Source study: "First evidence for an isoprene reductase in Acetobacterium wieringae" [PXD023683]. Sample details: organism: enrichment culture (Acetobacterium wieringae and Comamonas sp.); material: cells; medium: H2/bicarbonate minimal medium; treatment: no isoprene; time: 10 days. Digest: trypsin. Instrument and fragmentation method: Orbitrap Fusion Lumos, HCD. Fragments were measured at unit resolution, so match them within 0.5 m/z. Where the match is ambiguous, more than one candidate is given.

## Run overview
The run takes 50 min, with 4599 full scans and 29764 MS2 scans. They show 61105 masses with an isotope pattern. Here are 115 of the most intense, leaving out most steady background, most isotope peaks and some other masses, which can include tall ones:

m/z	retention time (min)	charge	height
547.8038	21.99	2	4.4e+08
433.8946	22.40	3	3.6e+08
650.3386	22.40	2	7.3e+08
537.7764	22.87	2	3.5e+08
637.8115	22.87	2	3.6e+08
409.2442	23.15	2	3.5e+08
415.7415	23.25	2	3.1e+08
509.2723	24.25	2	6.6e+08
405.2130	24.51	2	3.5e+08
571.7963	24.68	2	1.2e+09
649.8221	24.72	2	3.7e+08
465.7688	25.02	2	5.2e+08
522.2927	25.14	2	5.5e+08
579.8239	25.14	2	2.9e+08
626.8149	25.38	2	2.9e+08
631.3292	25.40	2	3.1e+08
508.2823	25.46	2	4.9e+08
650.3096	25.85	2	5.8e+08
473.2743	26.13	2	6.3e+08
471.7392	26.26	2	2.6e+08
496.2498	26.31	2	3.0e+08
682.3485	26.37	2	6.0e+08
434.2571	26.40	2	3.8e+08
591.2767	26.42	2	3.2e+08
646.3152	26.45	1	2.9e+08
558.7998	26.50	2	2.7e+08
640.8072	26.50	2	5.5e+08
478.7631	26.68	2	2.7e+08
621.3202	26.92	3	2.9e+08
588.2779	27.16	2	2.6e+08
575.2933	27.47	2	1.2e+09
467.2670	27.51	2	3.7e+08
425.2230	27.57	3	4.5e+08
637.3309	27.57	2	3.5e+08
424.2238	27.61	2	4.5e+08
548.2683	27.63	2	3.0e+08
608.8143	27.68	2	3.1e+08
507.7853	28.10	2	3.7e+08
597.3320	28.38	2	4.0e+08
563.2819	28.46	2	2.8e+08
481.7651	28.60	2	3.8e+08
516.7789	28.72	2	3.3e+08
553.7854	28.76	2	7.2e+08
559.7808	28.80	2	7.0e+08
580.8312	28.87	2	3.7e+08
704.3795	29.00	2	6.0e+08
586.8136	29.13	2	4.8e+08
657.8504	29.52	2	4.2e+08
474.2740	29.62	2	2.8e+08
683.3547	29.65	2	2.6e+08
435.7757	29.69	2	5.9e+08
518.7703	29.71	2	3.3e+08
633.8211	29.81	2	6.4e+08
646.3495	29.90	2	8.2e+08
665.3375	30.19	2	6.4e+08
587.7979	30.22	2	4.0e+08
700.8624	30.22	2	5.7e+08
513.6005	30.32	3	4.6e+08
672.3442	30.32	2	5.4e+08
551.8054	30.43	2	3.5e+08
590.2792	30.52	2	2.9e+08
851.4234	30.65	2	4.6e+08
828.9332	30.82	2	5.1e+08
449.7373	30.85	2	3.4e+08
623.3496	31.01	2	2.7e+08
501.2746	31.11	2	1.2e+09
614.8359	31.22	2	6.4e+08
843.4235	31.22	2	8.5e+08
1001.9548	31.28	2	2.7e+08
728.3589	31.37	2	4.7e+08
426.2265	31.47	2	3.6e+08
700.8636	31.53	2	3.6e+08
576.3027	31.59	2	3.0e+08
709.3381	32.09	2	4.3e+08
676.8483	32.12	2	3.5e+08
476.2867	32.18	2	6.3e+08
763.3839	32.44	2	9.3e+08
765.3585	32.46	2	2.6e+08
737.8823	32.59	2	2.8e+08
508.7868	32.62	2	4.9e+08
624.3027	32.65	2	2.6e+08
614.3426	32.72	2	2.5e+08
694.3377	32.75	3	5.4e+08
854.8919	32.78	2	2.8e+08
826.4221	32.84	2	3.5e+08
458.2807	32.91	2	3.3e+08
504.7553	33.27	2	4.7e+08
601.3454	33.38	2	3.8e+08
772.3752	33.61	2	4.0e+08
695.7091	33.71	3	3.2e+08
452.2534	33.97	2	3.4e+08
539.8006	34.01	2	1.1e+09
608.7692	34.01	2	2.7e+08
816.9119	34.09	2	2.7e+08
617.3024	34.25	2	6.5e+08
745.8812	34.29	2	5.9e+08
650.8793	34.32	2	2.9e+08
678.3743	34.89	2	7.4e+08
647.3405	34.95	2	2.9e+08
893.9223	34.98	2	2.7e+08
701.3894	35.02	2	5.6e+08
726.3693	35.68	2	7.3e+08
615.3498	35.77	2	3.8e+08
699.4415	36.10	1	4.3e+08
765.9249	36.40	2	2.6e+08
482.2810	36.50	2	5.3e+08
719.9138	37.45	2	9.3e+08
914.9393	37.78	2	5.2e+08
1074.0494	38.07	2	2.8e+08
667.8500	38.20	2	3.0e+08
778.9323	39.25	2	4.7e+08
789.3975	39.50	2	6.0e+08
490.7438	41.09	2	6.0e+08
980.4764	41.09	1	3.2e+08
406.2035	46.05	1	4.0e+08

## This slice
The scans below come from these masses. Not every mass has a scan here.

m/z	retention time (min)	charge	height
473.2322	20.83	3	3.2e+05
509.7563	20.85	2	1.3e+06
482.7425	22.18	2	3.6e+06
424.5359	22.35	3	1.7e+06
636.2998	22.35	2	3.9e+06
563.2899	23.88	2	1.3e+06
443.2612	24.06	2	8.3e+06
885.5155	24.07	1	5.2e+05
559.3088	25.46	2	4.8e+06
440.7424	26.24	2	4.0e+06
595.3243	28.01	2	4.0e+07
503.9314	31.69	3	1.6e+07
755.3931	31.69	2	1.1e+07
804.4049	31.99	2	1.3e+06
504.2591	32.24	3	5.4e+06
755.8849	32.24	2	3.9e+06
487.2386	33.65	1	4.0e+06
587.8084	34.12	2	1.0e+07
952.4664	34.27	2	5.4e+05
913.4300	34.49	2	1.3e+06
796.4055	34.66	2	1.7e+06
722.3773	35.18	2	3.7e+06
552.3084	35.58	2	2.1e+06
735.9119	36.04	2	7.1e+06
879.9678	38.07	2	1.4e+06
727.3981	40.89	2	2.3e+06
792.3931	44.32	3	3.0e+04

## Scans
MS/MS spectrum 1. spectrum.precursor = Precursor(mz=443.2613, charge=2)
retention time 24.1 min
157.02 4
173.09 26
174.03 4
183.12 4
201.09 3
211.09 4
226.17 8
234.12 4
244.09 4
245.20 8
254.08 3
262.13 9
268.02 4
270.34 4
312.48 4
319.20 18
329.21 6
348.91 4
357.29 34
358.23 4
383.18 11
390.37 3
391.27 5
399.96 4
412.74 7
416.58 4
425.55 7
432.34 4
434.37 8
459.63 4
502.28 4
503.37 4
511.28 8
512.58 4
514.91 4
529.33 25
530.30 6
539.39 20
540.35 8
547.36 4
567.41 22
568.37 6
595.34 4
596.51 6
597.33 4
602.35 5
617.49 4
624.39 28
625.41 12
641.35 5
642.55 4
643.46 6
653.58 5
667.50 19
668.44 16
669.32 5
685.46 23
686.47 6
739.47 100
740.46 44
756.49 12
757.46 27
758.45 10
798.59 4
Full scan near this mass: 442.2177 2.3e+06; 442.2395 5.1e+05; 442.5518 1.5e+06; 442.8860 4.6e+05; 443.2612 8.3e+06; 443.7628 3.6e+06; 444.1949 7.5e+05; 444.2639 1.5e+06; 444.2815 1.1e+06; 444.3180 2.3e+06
Fragment assignments: 173.09 -> a(2); 183.12 -> b(2)-H2O; 201.09 -> b(2); 245.20 -> y(2)-NH3; 262.13 -> y(2); 319.20 -> y(3); 329.21 -> a(3); 357.29 -> b(3); 358.23 -> b(3) M+1; 432.34 -> y(4); 511.28 -> y(5)-H2O; 529.33 -> y(5); 530.30 -> y(5) M+1; 539.39 -> a(5); 567.41 -> b(5); 568.37 -> b(5) M+1; 624.39 -> b(6); 625.41 -> b(6) M+1; 667.50 -> y(6)-H2O; 685.46 -> y(6); 686.47 -> y(6) M+1; 739.47 -> b(7); 740.46 -> b(7) M+1; 798.59 -> y(7)
Possible identities:
1. SLRPLGDK (prob. 0.99)

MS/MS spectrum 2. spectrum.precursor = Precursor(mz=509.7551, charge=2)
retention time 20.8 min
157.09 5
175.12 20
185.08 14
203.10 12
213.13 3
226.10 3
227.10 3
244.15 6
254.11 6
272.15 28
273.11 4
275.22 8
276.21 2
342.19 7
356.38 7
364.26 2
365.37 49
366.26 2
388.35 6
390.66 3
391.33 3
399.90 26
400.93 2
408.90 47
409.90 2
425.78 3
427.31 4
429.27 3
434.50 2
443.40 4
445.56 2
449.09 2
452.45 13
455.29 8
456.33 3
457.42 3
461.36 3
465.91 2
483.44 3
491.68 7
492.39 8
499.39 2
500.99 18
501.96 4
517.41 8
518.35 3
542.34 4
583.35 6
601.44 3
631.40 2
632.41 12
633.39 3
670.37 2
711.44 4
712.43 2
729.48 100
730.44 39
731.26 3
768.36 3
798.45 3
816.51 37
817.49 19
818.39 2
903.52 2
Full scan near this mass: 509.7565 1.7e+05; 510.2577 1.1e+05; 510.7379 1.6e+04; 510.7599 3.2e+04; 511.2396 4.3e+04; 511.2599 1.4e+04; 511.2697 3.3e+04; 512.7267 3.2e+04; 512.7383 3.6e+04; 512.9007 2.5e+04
Fragment assignments: 175.12 -> a(2); 185.08 -> b(2)-H2O; 203.10 -> b(2); 272.15 -> b(3)-H2O; 275.22 -> y(2); 365.37 -> y(6) 2+; 388.35 -> y(3); 399.90 -> y(7)-H2O 2+; 408.90 -> y(7) 2+; 452.45 -> y(8) 2+; 499.39 -> y(4)-H2O; 500.99 -> parent-H2O 2+; 517.41 -> y(4); 518.35 -> y(4) M+1; 631.40 -> b(6); 632.41 -> y(5); 633.39 -> y(5) M+1; 711.44 -> y(6)-H2O; 729.48 -> y(6); 730.44 -> y(6) M+1; 798.45 -> y(7)-H2O; 816.51 -> y(7); 817.49 -> y(7) M+1; 903.52 -> y(8)
Possible identities:
1. DSSPDEIKK (prob. 0.99)

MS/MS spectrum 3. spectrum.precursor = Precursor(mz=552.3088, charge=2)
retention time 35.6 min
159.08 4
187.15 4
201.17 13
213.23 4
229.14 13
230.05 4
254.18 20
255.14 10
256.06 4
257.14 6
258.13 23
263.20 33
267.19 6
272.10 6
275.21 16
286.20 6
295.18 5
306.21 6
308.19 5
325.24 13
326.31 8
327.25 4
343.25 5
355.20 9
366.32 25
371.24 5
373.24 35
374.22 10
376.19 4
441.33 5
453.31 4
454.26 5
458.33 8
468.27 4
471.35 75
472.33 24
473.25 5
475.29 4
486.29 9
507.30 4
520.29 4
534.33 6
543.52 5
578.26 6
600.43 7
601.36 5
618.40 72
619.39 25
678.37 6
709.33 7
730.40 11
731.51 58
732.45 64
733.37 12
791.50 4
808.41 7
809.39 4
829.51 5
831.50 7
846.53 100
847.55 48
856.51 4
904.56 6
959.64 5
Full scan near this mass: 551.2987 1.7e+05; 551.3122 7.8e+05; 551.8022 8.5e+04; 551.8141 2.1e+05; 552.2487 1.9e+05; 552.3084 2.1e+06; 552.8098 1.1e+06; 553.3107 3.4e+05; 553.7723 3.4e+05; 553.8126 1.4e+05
Fragment assignments: 257.14 -> y(2)-H2O; 258.13 -> b(3); 275.21 -> y(2); 355.20 -> b(4)-H2O; 366.32 -> y(6) 2+; 373.24 -> b(4); 453.31 -> y(4)-H2O; 454.26 -> y(4)-NH3; 458.33 -> a(5); 468.27 -> b(5)-H2O; 471.35 -> y(4); 472.33 -> y(4) M+1; 486.29 -> b(5); 600.43 -> y(5)-H2O; 618.40 -> y(5); 619.39 -> y(5) M+1; 730.40 -> b(7); 731.51 -> y(6); 846.53 -> y(7); 847.55 -> y(7) M+1; 959.64 -> y(8)
Possible identities:
1. SGIDIFPVQK (prob. 0.99)

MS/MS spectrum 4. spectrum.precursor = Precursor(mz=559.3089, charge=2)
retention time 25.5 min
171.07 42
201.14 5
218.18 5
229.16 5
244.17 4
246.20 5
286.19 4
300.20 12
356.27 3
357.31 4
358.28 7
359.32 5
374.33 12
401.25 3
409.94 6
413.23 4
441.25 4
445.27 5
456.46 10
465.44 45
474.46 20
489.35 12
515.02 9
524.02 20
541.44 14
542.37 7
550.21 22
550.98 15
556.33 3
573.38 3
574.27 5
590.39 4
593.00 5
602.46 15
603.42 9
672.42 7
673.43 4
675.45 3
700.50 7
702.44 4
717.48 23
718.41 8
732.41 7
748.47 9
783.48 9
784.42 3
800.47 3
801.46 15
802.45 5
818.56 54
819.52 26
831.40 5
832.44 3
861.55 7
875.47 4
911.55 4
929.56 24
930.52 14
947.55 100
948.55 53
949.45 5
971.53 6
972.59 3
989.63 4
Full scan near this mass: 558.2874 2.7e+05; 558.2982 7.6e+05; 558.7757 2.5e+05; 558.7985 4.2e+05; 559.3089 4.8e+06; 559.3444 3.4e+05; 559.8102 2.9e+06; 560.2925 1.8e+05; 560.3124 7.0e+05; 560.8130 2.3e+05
Fragment assignments: 171.07 -> b(2); 229.16 -> y(2)-NH3; 246.20 -> y(2); 300.20 -> b(3); 356.27 -> y(3)-H2O; 357.31 -> y(3)-NH3; 374.33 -> y(3); 401.25 -> b(4); 465.44 -> y(8)-H2O 2+; 474.46 -> y(8) 2+; 489.35 -> y(4); 515.02 -> y(9)-H2O 2+; 524.02 -> y(9) 2+; 550.21 -> parent-H2O 2+; 602.46 -> y(5); 700.50 -> y(6)-NH3; 717.48 -> y(6); 718.41 -> y(6) M+1; 800.47 -> y(7)-H2O; 801.46 -> y(7)-NH3; 802.45 -> y(7)-NH3 M+1; 818.56 -> y(7); 819.52 -> y(7) M+1; 929.56 -> y(8)-H2O; 947.55 -> y(8); 948.55 -> y(8) M+1; 971.53 -> b(9); 972.59 -> b(9) M+1
Possible identities:
1. AVETDLDKVK (prob. 0.99)

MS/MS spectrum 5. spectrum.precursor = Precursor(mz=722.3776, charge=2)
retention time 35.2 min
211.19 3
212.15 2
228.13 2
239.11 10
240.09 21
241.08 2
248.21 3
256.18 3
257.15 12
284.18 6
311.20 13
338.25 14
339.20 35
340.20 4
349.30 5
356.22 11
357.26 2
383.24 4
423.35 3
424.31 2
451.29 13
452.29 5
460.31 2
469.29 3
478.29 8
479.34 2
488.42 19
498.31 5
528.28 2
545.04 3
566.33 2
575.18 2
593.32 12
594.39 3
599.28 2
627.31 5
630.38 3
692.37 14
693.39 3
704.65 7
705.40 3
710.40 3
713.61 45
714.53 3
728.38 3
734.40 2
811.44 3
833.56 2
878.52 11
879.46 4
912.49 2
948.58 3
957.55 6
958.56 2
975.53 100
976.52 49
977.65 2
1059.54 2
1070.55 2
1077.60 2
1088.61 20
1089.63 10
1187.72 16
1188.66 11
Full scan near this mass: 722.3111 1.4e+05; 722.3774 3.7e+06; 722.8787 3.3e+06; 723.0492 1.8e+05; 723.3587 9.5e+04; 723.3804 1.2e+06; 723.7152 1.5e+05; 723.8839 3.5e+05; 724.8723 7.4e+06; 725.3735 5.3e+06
Fragment assignments: 239.11 -> b(2)-H2O; 240.09 -> b(2)-NH3; 248.21 -> y(2); 257.15 -> b(2); 338.25 -> b(3)-H2O; 339.20 -> b(3)-NH3; 349.30 -> y(3); 356.22 -> b(3); 357.26 -> b(3) M+1; 451.29 -> b(4)-H2O; 460.31 -> y(4)-H2O; 469.29 -> b(4); 478.29 -> y(4); 479.34 -> y(4) M+1; 488.42 -> y(8) 2+; 566.33 -> b(5); 593.32 -> y(5); 692.37 -> y(6); 693.39 -> y(6) M+1; 713.61 -> parent-H2O 2+; 734.40 -> b(6)-H2O; 833.56 -> b(7)-H2O; 878.52 -> y(7); 879.46 -> y(7) M+1; 948.58 -> b(8)-H2O; 957.55 -> y(8)-H2O; 975.53 -> y(8); 976.52 -> y(8) M+1; 1070.55 -> y(9)-H2O; 1077.60 -> b(9)-H2O; 1088.61 -> y(9); 1089.63 -> y(9) M+1; 1187.72 -> y(10); 1188.66 -> y(10) M+1
Possible identities:
1. QQVLPWVDETTK (prob. 0.99)

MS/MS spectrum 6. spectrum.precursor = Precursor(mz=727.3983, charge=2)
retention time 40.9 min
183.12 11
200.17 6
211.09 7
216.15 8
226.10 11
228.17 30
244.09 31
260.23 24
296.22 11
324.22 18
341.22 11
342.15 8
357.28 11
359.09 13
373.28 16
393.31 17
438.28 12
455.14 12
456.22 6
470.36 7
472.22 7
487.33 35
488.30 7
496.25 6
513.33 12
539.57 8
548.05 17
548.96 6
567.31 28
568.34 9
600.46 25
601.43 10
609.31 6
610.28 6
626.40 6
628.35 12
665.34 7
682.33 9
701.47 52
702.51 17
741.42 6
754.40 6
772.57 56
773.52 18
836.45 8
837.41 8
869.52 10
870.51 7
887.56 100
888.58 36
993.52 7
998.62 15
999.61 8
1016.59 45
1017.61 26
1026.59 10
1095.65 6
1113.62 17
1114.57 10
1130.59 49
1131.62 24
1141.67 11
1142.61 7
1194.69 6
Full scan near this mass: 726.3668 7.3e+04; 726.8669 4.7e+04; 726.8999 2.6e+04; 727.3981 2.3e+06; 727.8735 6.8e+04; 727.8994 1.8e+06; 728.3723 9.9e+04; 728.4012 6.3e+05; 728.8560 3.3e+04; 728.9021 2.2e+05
Fragment assignments: 183.12 -> a(2); 211.09 -> b(2); 260.23 -> y(2); 296.22 -> a(3); 324.22 -> b(3); 373.28 -> y(3); 438.28 -> b(4); 470.36 -> y(4)-NH3; 487.33 -> y(4); 488.30 -> y(4) M+1; 567.31 -> b(5); 568.34 -> b(5) M+1; 600.46 -> y(5); 601.43 -> y(5) M+1; 665.34 -> b(6)-NH3; 682.33 -> b(6); 701.47 -> y(6); 702.51 -> y(6) M+1; 772.57 -> y(7); 773.52 -> y(7) M+1; 836.45 -> b(8)-H2O; 869.52 -> y(8)-H2O; 887.56 -> y(8); 888.58 -> y(8) M+1; 998.62 -> y(9)-H2O; 1016.59 -> y(9); 1017.61 -> y(9) M+1; 1113.62 -> y(10)-NH3; 1114.57 -> y(10)-NH3 M+1; 1130.59 -> y(10); 1131.62 -> y(10) M+1; 1194.69 -> b(11)
Possible identities:
1. (-17.03)-QVINEDATLNLLK (prob. 0.99)

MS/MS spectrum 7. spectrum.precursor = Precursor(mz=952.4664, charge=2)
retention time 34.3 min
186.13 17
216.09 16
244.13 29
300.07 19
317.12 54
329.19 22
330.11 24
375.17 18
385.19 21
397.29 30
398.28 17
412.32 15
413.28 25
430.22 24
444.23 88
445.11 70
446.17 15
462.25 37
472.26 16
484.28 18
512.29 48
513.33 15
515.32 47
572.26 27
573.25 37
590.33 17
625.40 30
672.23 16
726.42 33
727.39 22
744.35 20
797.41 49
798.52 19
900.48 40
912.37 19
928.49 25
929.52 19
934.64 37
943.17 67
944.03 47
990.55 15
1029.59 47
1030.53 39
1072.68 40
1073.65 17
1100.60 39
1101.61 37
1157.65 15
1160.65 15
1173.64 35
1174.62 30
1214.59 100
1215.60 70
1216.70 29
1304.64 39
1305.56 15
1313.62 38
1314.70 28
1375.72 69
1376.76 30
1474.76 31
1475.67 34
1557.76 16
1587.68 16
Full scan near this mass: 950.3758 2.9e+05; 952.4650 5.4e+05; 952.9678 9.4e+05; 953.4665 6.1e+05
Fragment assignments: 186.13 -> b(2); 300.07 -> b(3)-NH3; 317.12 -> b(3); 329.19 -> y(3)-H2O; 412.32 -> b(4)-H2O; 413.28 -> b(4)-NH3; 430.22 -> b(4); 444.23 -> y(4); 512.29 -> b(5)-NH3; 513.33 -> b(5)-NH3 M+1; 515.32 -> y(5); 572.26 -> a(6); 726.42 -> y(7)-H2O; 744.35 -> y(7); 900.48 -> y(9); 943.17 -> parent-H2O 2+; 1072.68 -> y(11); 1073.65 -> y(11) M+1; 1160.65 -> b(12); 1173.64 -> y(12); 1174.62 -> y(12) M+1; 1304.64 -> y(13); 1305.56 -> y(13) M+1; 1375.72 -> y(14); 1376.76 -> y(14) M+1; 1474.76 -> y(15); 1475.67 -> y(15) M+1; 1557.76 -> b(16); 1587.68 -> y(16)
Possible identities:
1. QGMIVAMTGDGVNDAPSIK (prob. 0.99)

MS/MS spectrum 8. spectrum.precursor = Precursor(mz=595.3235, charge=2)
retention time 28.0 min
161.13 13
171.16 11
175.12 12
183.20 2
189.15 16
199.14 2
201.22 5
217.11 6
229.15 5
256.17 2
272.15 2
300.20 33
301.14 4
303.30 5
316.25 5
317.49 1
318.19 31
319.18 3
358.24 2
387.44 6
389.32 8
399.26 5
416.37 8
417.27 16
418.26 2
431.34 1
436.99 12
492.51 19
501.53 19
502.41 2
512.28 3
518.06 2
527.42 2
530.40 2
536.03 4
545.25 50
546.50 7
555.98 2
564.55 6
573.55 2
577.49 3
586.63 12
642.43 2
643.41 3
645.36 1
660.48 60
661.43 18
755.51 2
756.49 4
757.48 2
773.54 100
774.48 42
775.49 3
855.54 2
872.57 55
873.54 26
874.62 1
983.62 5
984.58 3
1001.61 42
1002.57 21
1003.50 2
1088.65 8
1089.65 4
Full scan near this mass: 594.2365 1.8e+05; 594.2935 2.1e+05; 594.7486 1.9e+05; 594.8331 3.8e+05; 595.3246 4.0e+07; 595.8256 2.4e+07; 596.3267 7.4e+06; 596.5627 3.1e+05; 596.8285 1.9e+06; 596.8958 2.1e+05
Fragment assignments: 161.13 -> a(2); 171.16 -> b(2)-H2O; 175.12 -> y(1); 189.15 -> b(2); 300.20 -> b(3)-H2O; 303.30 -> y(2); 318.19 -> b(3); 387.44 -> y(6) 2+; 389.32 -> a(4); 399.26 -> b(4)-H2O; 416.37 -> y(3); 417.27 -> b(4); 418.26 -> b(4) M+1; 436.99 -> y(7) 2+; 492.51 -> y(8)-H2O 2+; 501.53 -> y(8) 2+; 512.28 -> b(5)-H2O; 530.40 -> b(5); 545.25 -> y(4); 586.63 -> parent-H2O 2+; 642.43 -> y(5)-H2O; 643.41 -> y(5)-NH3; 645.36 -> b(6); 660.48 -> y(5); 661.43 -> y(5) M+1; 755.51 -> y(6)-H2O; 773.54 -> y(6); 855.54 -> y(7)-NH3; 872.57 -> y(7); 873.54 -> y(7) M+1; 983.62 -> y(8)-H2O; 1001.61 -> y(8); 1002.57 -> y(8) M+1; 1088.65 -> y(9); 1089.65 -> y(9) M+1
Possible identities:
1. TSEVLDEIKR (prob. 0.99)

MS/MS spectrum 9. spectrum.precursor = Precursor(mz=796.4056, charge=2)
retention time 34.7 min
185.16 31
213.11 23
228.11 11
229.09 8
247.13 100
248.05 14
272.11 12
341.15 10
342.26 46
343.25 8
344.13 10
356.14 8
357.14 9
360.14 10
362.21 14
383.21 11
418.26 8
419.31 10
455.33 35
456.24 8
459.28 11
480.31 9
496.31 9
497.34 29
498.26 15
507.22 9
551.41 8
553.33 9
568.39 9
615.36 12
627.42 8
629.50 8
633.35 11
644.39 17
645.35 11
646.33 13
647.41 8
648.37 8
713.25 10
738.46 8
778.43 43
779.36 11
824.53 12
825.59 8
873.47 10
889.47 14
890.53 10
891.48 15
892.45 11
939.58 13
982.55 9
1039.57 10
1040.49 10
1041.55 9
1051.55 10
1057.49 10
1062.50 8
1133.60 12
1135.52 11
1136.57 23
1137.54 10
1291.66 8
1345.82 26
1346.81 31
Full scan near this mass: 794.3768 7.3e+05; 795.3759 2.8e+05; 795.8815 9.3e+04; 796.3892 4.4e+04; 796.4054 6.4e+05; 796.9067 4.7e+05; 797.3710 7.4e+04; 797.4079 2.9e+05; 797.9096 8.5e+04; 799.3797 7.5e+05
Fragment assignments: 185.16 -> a(2); 213.11 -> b(2); 247.13 -> y(2); 342.26 -> b(3); 344.13 -> y(3)-H2O; 362.21 -> y(3); 455.33 -> b(4); 456.24 -> b(4) M+1; 507.22 -> y(4)-H2O; 568.39 -> b(5); 824.53 -> b(7); 825.59 -> b(7) M+1; 939.58 -> b(8); 1137.54 -> y(9); 1345.82 -> b(11)
Possible identities:
1. IVEILKQDQYDPM (prob. 0.99)

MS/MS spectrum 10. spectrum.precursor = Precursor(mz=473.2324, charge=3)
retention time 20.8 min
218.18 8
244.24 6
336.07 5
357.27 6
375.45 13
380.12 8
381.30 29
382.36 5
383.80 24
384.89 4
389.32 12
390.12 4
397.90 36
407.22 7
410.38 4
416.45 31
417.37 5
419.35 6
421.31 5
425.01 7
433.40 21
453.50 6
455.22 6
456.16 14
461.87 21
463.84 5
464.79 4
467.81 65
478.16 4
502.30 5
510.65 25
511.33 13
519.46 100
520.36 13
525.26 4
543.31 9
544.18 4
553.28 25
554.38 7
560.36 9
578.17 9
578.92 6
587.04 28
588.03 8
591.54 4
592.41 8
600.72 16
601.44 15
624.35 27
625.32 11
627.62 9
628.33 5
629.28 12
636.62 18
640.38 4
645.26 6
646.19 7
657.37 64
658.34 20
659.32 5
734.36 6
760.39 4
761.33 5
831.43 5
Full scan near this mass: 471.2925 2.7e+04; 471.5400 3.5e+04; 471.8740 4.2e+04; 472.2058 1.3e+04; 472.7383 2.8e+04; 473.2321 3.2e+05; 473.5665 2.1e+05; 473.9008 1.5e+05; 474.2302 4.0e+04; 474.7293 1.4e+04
Fragment assignments: 218.18 -> y(2); 357.27 -> b(3); 381.30 -> y(3) or y(7) 2+; 397.90 -> b(7) 2+; 433.40 -> b(8) 2+; 456.16 -> b(4); 461.87 -> b(9) 2+; 519.46 -> b(10) 2+; 543.31 -> b(5); 544.18 -> b(5) M+1; 553.28 -> y(5); 554.38 -> y(5) M+1; 600.72 -> b(11) 2+; 624.35 -> y(6); 625.32 -> y(6) M+1; 636.62 -> b(12) 2+; 640.38 -> b(6)-NH3; 657.37 -> b(6); 658.34 -> b(6) M+1; 761.33 -> y(7)
Possible identities:
1. RAEVSNHAGDYAK (prob. 0.99)

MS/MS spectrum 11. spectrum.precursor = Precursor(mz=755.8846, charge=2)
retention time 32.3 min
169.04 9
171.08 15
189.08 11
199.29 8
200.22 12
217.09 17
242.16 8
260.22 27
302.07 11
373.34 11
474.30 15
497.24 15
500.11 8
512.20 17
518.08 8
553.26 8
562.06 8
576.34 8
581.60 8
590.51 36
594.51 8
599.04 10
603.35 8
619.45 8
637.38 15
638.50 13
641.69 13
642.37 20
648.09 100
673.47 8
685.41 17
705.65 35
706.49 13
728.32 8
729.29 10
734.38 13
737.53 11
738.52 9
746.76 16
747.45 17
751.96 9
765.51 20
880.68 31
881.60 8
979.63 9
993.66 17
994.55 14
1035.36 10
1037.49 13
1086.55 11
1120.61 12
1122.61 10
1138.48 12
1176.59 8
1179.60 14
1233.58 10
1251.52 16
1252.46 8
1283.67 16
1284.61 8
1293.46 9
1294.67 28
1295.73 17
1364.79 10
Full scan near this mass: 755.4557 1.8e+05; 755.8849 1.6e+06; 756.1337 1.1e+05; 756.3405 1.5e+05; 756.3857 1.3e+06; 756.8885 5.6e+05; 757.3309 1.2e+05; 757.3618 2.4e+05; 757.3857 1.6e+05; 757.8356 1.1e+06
Fragment assignments: 189.08 -> a(2); 217.09 -> b(2); 242.16 -> y(2)-H2O; 260.22 -> y(2); 373.34 -> y(3); 474.30 -> y(4); 497.24 -> y(8) 2+; 500.11 -> b(5)-H2O; 518.08 -> b(5); 562.06 -> y(9) 2+; 590.51 -> y(10) 2+; 637.38 -> y(5); 648.09 -> y(11) 2+; 705.65 -> y(12) 2+; 728.32 -> b(7)-H2O; 729.29 -> b(7)-NH3; 746.76 -> parent-H2O 2+; 765.51 -> y(6); 880.68 -> y(7); 881.60 -> y(7) M+1; 993.66 -> y(8); 1037.49 -> b(9); 1122.61 -> y(9); 1138.48 -> b(10); 1179.60 -> y(10); 1233.58 -> b(11)-H2O; 1251.52 -> b(11); 1252.46 -> b(11) M+1; 1294.67 -> y(11); 1295.73 -> y(11) M+1; 1364.79 -> b(12)
Possible identities:
1. TDN(+0.98)GELDKYTLLK (prob. 0.99)

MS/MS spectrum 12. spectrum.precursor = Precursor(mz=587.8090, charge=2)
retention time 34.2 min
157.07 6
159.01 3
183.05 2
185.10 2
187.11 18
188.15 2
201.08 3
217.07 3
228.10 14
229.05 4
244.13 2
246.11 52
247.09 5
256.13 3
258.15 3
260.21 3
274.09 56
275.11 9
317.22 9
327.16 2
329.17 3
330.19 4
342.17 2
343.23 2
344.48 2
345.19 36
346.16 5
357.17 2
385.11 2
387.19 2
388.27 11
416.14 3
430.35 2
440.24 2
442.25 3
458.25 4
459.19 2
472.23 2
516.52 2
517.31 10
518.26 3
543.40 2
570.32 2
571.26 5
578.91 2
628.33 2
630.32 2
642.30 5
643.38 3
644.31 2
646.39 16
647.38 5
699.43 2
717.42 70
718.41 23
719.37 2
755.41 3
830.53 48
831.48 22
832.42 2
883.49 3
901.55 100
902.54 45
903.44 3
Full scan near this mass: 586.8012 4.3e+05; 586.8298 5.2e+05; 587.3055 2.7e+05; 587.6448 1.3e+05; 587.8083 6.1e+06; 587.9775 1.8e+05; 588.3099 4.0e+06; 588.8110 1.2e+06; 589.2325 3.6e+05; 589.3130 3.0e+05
Fragment assignments: 246.11 -> a(2); 256.13 -> b(2)-H2O; 260.21 -> y(2); 274.09 -> b(2); 317.22 -> y(3) or a(3); 327.16 -> b(3)-H2O; 345.19 -> b(3); 388.27 -> y(4); 430.35 -> a(4); 440.24 -> b(4)-H2O; 458.25 -> b(4); 517.31 -> y(5); 518.26 -> y(5) M+1; 628.33 -> y(6)-H2O; 630.32 -> a(6); 646.39 -> y(6); 647.38 -> y(6) M+1; 699.43 -> y(7)-H2O; 717.42 -> y(7); 718.41 -> y(7) M+1; 830.53 -> y(8); 831.48 -> y(8) M+1; 883.49 -> y(9)-H2O; 901.55 -> y(9); 902.54 -> y(9) M+1
Possible identities:
1. SWAIAEEAGLK (prob. 0.99)

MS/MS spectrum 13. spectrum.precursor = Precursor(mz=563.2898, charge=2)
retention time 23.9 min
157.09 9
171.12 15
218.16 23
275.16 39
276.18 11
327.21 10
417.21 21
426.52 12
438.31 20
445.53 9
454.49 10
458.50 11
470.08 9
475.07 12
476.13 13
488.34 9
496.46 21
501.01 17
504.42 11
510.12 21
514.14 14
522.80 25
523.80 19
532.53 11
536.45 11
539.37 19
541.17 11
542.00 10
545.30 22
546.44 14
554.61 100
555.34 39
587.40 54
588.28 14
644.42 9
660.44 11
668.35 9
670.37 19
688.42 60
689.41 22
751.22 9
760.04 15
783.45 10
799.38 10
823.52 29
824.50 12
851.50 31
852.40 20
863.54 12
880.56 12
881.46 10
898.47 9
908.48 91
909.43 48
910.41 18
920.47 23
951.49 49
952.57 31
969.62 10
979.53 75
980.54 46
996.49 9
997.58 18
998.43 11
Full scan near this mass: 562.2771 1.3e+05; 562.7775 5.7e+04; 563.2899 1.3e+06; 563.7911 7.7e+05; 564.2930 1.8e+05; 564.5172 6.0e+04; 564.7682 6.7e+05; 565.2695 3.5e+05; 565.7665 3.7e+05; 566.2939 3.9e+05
Fragment assignments: 218.16 -> y(2); 275.16 -> y(3); 327.21 -> b(3); 438.31 -> y(4); 539.37 -> y(5); 554.61 -> parent-H2O 2+; 587.40 -> b(5); 588.28 -> b(5) M+1; 660.44 -> a(6); 668.35 -> y(6); 670.37 -> b(6)-H2O; 688.42 -> b(6); 689.41 -> b(6) M+1; 799.38 -> y(7); 823.52 -> a(7); 851.50 -> b(7); 852.40 -> b(7) M+1; 898.47 -> y(8); 908.48 -> b(8); 909.43 -> b(8) M+1; 969.62 -> y(9); 979.53 -> b(9); 980.54 -> b(9) M+1
Possible identities:
1. RAVMETYGAK (prob. 0.99)

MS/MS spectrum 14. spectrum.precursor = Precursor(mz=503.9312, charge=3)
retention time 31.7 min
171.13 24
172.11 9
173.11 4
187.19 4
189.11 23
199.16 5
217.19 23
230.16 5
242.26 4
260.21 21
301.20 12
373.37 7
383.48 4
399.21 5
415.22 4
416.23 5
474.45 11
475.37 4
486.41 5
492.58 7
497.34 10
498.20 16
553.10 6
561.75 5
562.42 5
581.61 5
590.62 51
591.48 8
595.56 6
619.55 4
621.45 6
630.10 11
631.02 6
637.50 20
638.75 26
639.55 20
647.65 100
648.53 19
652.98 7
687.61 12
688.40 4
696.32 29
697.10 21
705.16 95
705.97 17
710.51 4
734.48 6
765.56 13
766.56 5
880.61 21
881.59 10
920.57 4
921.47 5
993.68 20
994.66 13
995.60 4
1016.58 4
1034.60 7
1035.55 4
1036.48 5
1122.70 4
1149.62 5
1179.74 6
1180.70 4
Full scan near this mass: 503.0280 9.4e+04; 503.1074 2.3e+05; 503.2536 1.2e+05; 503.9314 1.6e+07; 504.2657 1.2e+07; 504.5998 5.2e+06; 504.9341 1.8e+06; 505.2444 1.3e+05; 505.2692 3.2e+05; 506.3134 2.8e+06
Compared with scan 11, this peptide measures about 0.98 Da lighter. The peaks in common include scan 11's y(7), y(8), y(8) 2+, y(9), y(10), y(10) 2+, y(11) 2+ and y(12) 2+.
Fragment assignments: 187.19 -> y(3) 2+; 189.11 -> a(2); 199.16 -> b(2)-H2O; 217.19 -> b(2); 242.26 -> y(2)-H2O; 260.21 -> y(2); 373.37 -> y(3); 383.48 -> y(6) 2+; 474.45 -> y(4); 475.37 -> y(4) M+1; 497.34 -> y(8) 2+; 498.20 -> parent-H2O 3+; 590.62 -> y(10) 2+; 619.55 -> y(5)-H2O; 637.50 -> y(5); 647.65 -> y(11) 2+; 705.16 -> y(12) 2+; 765.56 -> y(6); 766.56 -> y(6) M+1; 880.61 -> y(7); 881.59 -> y(7) M+1; 993.68 -> y(8); 994.66 -> y(8) M+1; 1036.48 -> b(9); 1122.70 -> y(9); 1179.74 -> y(10); 1180.70 -> y(10) M+1
Possible identities:
1. TDNGELDKYTLLK (prob. 0.99)

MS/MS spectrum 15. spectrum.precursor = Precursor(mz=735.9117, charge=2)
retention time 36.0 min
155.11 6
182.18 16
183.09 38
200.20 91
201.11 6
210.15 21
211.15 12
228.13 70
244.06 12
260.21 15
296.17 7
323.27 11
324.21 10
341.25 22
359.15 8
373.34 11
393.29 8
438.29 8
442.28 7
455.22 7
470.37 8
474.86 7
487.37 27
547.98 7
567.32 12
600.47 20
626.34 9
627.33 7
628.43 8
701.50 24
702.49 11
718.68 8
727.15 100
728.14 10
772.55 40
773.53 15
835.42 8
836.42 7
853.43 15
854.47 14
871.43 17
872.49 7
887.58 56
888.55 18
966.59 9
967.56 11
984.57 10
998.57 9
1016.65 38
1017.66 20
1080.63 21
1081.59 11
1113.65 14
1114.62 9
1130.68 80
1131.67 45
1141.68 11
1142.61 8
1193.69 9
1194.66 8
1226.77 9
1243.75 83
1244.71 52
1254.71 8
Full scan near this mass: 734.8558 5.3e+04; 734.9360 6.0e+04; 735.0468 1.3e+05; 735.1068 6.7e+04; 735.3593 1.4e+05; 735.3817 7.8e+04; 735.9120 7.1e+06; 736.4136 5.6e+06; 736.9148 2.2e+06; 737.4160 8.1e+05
Relative to scan 6, this peptide measures about 17.03 Da heavier. Shared peaks include that scan's y(3), y(4), y(5), y(6), y(7), y(8), y(9) and y(10). Moved by the same mass: scan 6's b(2) to 228.13, b(3) to 341.25, b(4) to 455.22.
Fragment assignments: 200.20 -> a(2); 210.15 -> b(2)-H2O; 228.13 -> b(2); 260.21 -> y(2); 323.27 -> b(3)-H2O; 341.25 -> b(3); 373.34 -> y(3); 438.29 -> b(4)-NH3; 455.22 -> b(4); 470.37 -> y(4)-NH3; 487.37 -> y(4); 567.32 -> b(5)-NH3; 600.47 -> y(5); 701.50 -> y(6); 702.49 -> y(6) M+1; 727.15 -> parent-H2O 2+; 772.55 -> y(7); 773.53 -> y(7) M+1; 853.43 -> b(8)-H2O; 871.43 -> b(8); 872.49 -> b(8) M+1; 887.58 -> y(8); 888.55 -> y(8) M+1; 966.59 -> b(9)-H2O; 967.56 -> b(9)-NH3; 984.57 -> b(9); 998.57 -> y(9)-H2O; 1016.65 -> y(9); 1017.66 -> y(9) M+1; 1080.63 -> b(10)-H2O; 1113.65 -> y(10)-NH3; 1114.62 -> y(10)-NH3 M+1; 1130.68 -> y(10); 1131.67 -> y(10) M+1; 1193.69 -> b(11)-H2O; 1226.77 -> y(11)-NH3; 1243.75 -> y(11); 1244.71 -> y(11) M+1
Possible identities:
1. QVINEDATLNLLK (prob. 0.99)

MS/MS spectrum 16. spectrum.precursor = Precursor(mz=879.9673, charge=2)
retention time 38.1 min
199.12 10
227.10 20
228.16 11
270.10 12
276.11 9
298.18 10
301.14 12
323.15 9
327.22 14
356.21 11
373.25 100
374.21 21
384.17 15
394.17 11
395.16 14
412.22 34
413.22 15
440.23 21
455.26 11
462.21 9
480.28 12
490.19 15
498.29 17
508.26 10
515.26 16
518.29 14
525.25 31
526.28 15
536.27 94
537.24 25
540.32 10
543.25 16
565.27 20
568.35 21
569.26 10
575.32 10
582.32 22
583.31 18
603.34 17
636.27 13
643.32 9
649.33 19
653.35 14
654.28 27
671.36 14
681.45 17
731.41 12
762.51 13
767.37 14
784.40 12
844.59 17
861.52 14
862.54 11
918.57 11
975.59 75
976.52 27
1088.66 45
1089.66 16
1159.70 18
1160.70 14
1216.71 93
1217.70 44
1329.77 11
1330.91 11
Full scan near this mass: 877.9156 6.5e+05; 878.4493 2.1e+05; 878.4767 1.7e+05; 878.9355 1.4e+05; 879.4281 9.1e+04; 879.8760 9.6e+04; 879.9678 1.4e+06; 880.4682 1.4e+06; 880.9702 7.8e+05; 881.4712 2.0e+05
Fragment assignments: 276.11 -> y(2); 298.18 -> b(3)-H2O; 356.21 -> y(3)-NH3; 373.25 -> y(3); 374.21 -> y(3) M+1; 412.22 -> b(4)-H2O; 515.26 -> a(5); 518.29 -> y(4)-H2O; 525.25 -> b(5)-H2O; 536.27 -> y(4); 537.24 -> y(4) M+1; 543.25 -> b(5); 582.32 -> b(6)-H2O; 643.32 -> a(7); 649.33 -> y(5); 653.35 -> b(7)-H2O; 654.28 -> b(7)-NH3; 671.36 -> b(7); 762.51 -> y(6); 767.37 -> b(8)-NH3; 784.40 -> b(8); 861.52 -> y(7); 918.57 -> y(8); 975.59 -> y(9); 976.52 -> y(9) M+1; 1088.66 -> y(10); 1089.66 -> y(10) M+1; 1159.70 -> y(11); 1160.70 -> y(11) M+1; 1216.71 -> y(12); 1217.70 -> y(12) M+1; 1329.77 -> y(13); 1330.91 -> y(13) M+1
Possible identities:
1. EGENLGAIGGVLIYPEK (prob. 0.99)

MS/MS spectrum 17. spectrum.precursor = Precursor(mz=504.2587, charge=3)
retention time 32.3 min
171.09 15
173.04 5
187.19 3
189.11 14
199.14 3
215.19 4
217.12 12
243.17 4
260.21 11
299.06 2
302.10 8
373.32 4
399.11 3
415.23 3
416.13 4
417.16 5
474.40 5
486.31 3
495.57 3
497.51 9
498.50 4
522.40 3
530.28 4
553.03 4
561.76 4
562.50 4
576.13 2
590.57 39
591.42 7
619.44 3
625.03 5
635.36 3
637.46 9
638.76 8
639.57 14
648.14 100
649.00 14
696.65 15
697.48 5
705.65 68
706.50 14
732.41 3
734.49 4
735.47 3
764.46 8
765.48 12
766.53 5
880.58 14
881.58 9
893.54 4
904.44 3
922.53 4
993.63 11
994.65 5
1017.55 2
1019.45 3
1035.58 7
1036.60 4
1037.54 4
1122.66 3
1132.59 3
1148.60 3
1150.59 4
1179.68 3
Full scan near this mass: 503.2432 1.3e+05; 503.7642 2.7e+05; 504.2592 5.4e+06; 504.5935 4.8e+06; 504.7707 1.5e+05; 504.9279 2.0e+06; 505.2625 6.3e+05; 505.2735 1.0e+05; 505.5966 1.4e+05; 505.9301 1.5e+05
The same neutral mass as scan 11, at another charge and at about the same time. The peaks in common include scan 11's y(7), y(8), y(8) 2+, y(9), y(10), y(10) 2+, y(11) 2+ and y(12) 2+.
Fragment assignments: 187.19 -> y(3) 2+; 189.11 -> a(2); 199.14 -> b(2)-H2O; 217.12 -> b(2); 243.17 -> y(2)-NH3; 260.21 -> y(2); 373.32 -> y(3); 474.40 -> y(4); 497.51 -> y(8) 2+; 590.57 -> y(10) 2+; 619.44 -> y(5)-H2O; 637.46 -> y(5); 648.14 -> y(11) 2+; 705.65 -> y(12) 2+; 765.48 -> y(6); 766.53 -> y(6) M+1; 880.58 -> y(7); 881.58 -> y(7) M+1; 993.63 -> y(8); 994.65 -> y(8) M+1; 1019.45 -> b(9)-H2O; 1037.54 -> b(9); 1122.66 -> y(9); 1179.68 -> y(10)
Possible identities:
1. TDN(+0.98)GELDKYTLLK (prob. 0.98)

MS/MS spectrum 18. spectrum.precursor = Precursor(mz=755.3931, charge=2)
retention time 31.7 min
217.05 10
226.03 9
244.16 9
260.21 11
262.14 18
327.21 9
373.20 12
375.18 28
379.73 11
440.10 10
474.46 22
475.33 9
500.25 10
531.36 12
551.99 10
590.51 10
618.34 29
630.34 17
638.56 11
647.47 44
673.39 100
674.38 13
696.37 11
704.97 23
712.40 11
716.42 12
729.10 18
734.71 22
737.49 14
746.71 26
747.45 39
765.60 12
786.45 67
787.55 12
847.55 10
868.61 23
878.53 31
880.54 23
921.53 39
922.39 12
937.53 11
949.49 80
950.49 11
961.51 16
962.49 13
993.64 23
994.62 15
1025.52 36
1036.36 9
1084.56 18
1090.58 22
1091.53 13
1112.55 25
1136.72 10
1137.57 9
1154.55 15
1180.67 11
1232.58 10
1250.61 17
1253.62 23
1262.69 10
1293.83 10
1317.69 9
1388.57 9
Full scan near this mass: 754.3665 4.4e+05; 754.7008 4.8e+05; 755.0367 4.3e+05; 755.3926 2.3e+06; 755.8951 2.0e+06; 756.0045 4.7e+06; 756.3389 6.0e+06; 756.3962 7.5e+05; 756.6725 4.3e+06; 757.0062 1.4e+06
The same neutral mass as scan 14, at another charge and at about the same time. The peaks in common include that scan's y(3), y(4), y(6), y(7), y(8), y(10) 2+, y(11) 2+ and y(12) 2+.
Fragment assignments: 217.05 -> b(2); 260.21 -> y(2); 373.20 -> y(3); 474.46 -> y(4); 475.33 -> y(4) M+1; 500.25 -> b(5)-NH3; 590.51 -> y(10) 2+; 630.34 -> b(6); 647.47 -> y(11) 2+; 673.39 -> b(12)-H2O 2+; 704.97 -> y(12) 2+; 746.71 -> parent-H2O 2+; 765.60 -> y(6); 880.54 -> y(7); 993.64 -> y(8); 994.62 -> y(8) M+1; 1036.36 -> b(9); 1232.58 -> b(11)-H2O; 1250.61 -> b(11); 1293.83 -> y(11)
Possible identities:
1. TDNGELDKYTLLK (prob. 0.99)

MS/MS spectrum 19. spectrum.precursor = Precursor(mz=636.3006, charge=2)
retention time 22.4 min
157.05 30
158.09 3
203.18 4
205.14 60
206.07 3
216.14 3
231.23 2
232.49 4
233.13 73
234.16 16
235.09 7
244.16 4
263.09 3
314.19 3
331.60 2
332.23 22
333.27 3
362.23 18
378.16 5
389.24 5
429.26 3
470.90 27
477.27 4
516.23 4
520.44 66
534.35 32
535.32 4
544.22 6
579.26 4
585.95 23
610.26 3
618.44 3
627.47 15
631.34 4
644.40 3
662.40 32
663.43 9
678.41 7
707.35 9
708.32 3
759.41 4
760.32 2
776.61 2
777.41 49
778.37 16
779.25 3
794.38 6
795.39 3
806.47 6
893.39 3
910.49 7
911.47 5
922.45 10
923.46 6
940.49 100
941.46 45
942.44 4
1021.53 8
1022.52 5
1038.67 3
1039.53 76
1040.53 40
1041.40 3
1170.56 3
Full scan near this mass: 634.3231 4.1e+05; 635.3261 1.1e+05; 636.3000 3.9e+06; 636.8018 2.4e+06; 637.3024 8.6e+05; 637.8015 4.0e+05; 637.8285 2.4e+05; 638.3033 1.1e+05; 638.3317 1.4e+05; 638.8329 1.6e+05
Fragment assignments: 205.14 -> a(2); 233.13 -> b(2); 234.16 -> y(2); 314.19 -> b(3)-H2O; 332.23 -> b(3); 362.23 -> y(4); 470.90 -> y(9) 2+; 516.23 -> y(6)-H2O; 520.44 -> y(10) 2+; 534.35 -> y(6); 535.32 -> y(6) M+1; 585.95 -> y(11) 2+; 610.26 -> b(5); 627.47 -> parent-H2O 2+; 644.40 -> y(7)-H2O; 662.40 -> y(7); 663.43 -> y(7) M+1; 759.41 -> y(8)-H2O; 777.41 -> y(8); 795.39 -> b(7); 893.39 -> b(8)-NH3; 910.49 -> b(8); 922.45 -> y(9)-H2O; 940.49 -> y(9); 941.46 -> y(9) M+1; 1021.53 -> y(10)-H2O or b(10)-NH3; 1039.53 -> y(10); 1040.53 -> y(10) M+1; 1170.56 -> y(11)
Possible identities:
1. TMVYDKGDGASK (prob. 0.99)

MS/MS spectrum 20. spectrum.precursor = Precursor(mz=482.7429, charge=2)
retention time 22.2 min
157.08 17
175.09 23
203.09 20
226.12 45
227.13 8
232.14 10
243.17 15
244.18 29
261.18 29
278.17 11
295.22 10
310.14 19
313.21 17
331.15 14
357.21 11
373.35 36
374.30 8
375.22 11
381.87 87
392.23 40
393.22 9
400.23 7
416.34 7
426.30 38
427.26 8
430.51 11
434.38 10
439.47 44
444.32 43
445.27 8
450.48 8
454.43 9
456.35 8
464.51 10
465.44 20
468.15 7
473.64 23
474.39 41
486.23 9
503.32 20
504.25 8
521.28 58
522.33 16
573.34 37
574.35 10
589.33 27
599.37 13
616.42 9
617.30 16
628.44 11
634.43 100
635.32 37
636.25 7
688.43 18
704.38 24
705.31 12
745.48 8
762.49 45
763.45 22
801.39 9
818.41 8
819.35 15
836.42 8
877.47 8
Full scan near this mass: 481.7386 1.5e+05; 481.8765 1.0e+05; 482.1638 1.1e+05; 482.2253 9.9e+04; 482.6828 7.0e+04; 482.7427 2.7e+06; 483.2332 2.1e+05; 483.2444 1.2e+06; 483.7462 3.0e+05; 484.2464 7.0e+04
Fragment assignments: 175.09 -> a(2); 203.09 -> b(2); 243.17 -> y(2)-H2O; 244.18 -> y(2)-NH3; 261.18 -> y(2); 313.21 -> b(3)-H2O; 331.15 -> b(3); 375.22 -> y(3)-NH3; 381.87 -> y(6) 2+; 392.23 -> y(3); 393.22 -> y(3) M+1; 416.34 -> a(4); 426.30 -> b(4)-H2O; 439.47 -> y(7) 2+; 444.32 -> b(4); 445.27 -> b(4) M+1; 473.64 -> parent-H2O 2+; 503.32 -> y(4)-H2O; 521.28 -> y(4); 522.33 -> y(4) M+1; 573.34 -> b(5); 574.35 -> b(5) M+1; 617.30 -> y(5)-NH3; 634.43 -> y(5); 635.32 -> y(5) M+1; 704.38 -> b(6); 705.31 -> b(6) M+1; 745.48 -> y(6)-NH3; 762.49 -> y(6); 763.45 -> y(6) M+1; 801.39 -> b(7)-NH3; 818.41 -> b(7); 877.47 -> y(7)
Possible identities:
1. SDKLEMNK (prob. 0.99)

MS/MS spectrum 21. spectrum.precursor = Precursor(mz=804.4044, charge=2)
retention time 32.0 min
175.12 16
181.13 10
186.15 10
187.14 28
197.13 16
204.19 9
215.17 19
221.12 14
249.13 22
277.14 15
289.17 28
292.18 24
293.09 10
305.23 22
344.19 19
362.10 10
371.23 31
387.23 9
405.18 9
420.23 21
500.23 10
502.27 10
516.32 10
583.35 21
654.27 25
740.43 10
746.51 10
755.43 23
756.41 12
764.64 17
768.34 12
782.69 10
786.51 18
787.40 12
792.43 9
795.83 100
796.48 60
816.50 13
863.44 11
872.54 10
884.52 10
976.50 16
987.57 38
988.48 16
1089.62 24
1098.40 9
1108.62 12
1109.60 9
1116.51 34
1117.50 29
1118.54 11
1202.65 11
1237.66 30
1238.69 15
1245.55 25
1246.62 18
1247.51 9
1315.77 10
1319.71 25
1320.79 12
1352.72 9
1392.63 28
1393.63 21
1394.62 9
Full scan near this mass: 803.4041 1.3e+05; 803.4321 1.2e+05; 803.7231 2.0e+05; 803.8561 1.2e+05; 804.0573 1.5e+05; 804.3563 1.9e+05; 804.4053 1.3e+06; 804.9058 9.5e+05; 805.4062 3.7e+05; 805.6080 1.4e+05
Fragment assignments: 175.12 -> y(1); 289.17 -> y(2); 371.23 -> b(3); 500.23 -> b(4); 502.27 -> y(4)-NH3; 792.43 -> b(6); 795.83 -> parent-H2O 2+; 816.50 -> y(7); 863.44 -> b(7); 976.50 -> b(8); 1089.62 -> b(9); 1108.62 -> y(9); 1109.60 -> y(9) M+1; 1237.66 -> y(10); 1238.69 -> y(10) M+1; 1319.71 -> b(11); 1320.79 -> b(11) M+1; 1352.72 -> y(11)
Possible identities:
1. RVDEYEALLTENR (prob. 0.99)

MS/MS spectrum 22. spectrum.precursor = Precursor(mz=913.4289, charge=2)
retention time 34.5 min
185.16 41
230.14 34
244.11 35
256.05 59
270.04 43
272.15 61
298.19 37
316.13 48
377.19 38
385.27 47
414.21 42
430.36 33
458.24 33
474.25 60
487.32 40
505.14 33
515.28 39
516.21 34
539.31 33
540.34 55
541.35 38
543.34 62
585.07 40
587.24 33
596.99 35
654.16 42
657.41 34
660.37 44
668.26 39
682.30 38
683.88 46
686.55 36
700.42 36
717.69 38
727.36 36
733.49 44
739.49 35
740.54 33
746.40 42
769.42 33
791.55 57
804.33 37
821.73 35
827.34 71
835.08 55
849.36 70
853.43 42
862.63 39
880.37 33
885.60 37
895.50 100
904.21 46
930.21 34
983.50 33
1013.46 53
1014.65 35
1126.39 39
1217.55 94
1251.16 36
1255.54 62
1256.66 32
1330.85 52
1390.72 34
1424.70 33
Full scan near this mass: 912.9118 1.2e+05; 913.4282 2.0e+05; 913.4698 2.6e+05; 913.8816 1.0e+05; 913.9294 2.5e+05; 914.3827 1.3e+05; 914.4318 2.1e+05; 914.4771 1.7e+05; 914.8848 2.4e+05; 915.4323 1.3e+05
Fragment assignments: 185.16 -> b(2); 256.05 -> b(3); 385.27 -> b(4); 540.34 -> y(4); 682.30 -> b(6)-H2O; 700.42 -> b(6); 827.34 -> y(7); 904.21 -> parent-H2O 2+; 1013.46 -> y(9); 1014.65 -> y(9) M+1; 1126.39 -> y(10); 1255.54 -> y(11); 1256.66 -> y(11) M+1
Possible identities:
1. IAAEWEIADADTKETY (prob. 0.99)

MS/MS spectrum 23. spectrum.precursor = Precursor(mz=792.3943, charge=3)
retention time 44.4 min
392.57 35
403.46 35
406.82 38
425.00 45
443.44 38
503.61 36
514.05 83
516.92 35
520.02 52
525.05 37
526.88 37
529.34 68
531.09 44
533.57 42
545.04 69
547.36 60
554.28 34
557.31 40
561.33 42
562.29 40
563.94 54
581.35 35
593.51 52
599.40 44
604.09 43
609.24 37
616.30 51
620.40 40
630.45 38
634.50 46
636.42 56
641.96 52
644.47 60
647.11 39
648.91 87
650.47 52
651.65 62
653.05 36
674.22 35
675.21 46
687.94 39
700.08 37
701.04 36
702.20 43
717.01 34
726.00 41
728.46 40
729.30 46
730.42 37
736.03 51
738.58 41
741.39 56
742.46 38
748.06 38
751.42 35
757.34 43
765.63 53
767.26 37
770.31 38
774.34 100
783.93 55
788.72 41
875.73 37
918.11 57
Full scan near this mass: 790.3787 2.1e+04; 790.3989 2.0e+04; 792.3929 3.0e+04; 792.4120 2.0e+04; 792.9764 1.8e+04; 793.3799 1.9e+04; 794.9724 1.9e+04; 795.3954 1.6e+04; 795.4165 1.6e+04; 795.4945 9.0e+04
Fragment assignments: none made
Possible identities: none found

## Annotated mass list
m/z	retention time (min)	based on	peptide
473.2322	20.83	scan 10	RAEVSNHAGDYAK
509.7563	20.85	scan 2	DSSPDEIKK
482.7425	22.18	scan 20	SDKLEMNK
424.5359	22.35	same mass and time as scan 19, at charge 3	TMVYDKGDGASK
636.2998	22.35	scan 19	TMVYDKGDGASK
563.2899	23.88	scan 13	RAVMETYGAK
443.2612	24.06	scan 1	SLRPLGDK
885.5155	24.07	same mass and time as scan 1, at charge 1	SLRPLGDK
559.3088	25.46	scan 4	AVETDLDKVK
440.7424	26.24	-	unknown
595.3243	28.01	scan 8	TSEVLDEIKR
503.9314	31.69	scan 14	TDNGELDKYTLLK
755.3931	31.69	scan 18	TDNGELDKYTLLK
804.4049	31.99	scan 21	RVDEYEALLTENR
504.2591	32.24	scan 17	TDN(+0.98)GELDKYTLLK
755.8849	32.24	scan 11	TDN(+0.98)GELDKYTLLK
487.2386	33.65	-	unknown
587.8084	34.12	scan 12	SWAIAEEAGLK
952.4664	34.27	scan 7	QGMIVAMTGDGVNDAPSIK
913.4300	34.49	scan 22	IAAEWEIADADTKETY
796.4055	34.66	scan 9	IVEILKQDQYDPM
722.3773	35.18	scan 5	QQVLPWVDETTK
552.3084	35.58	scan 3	SGIDIFPVQK
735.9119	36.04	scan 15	QVINEDATLNLLK
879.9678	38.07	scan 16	EGENLGAIGGVLIYPEK
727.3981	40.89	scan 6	(-17.03)-QVINEDATLNLLK
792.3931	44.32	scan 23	unknown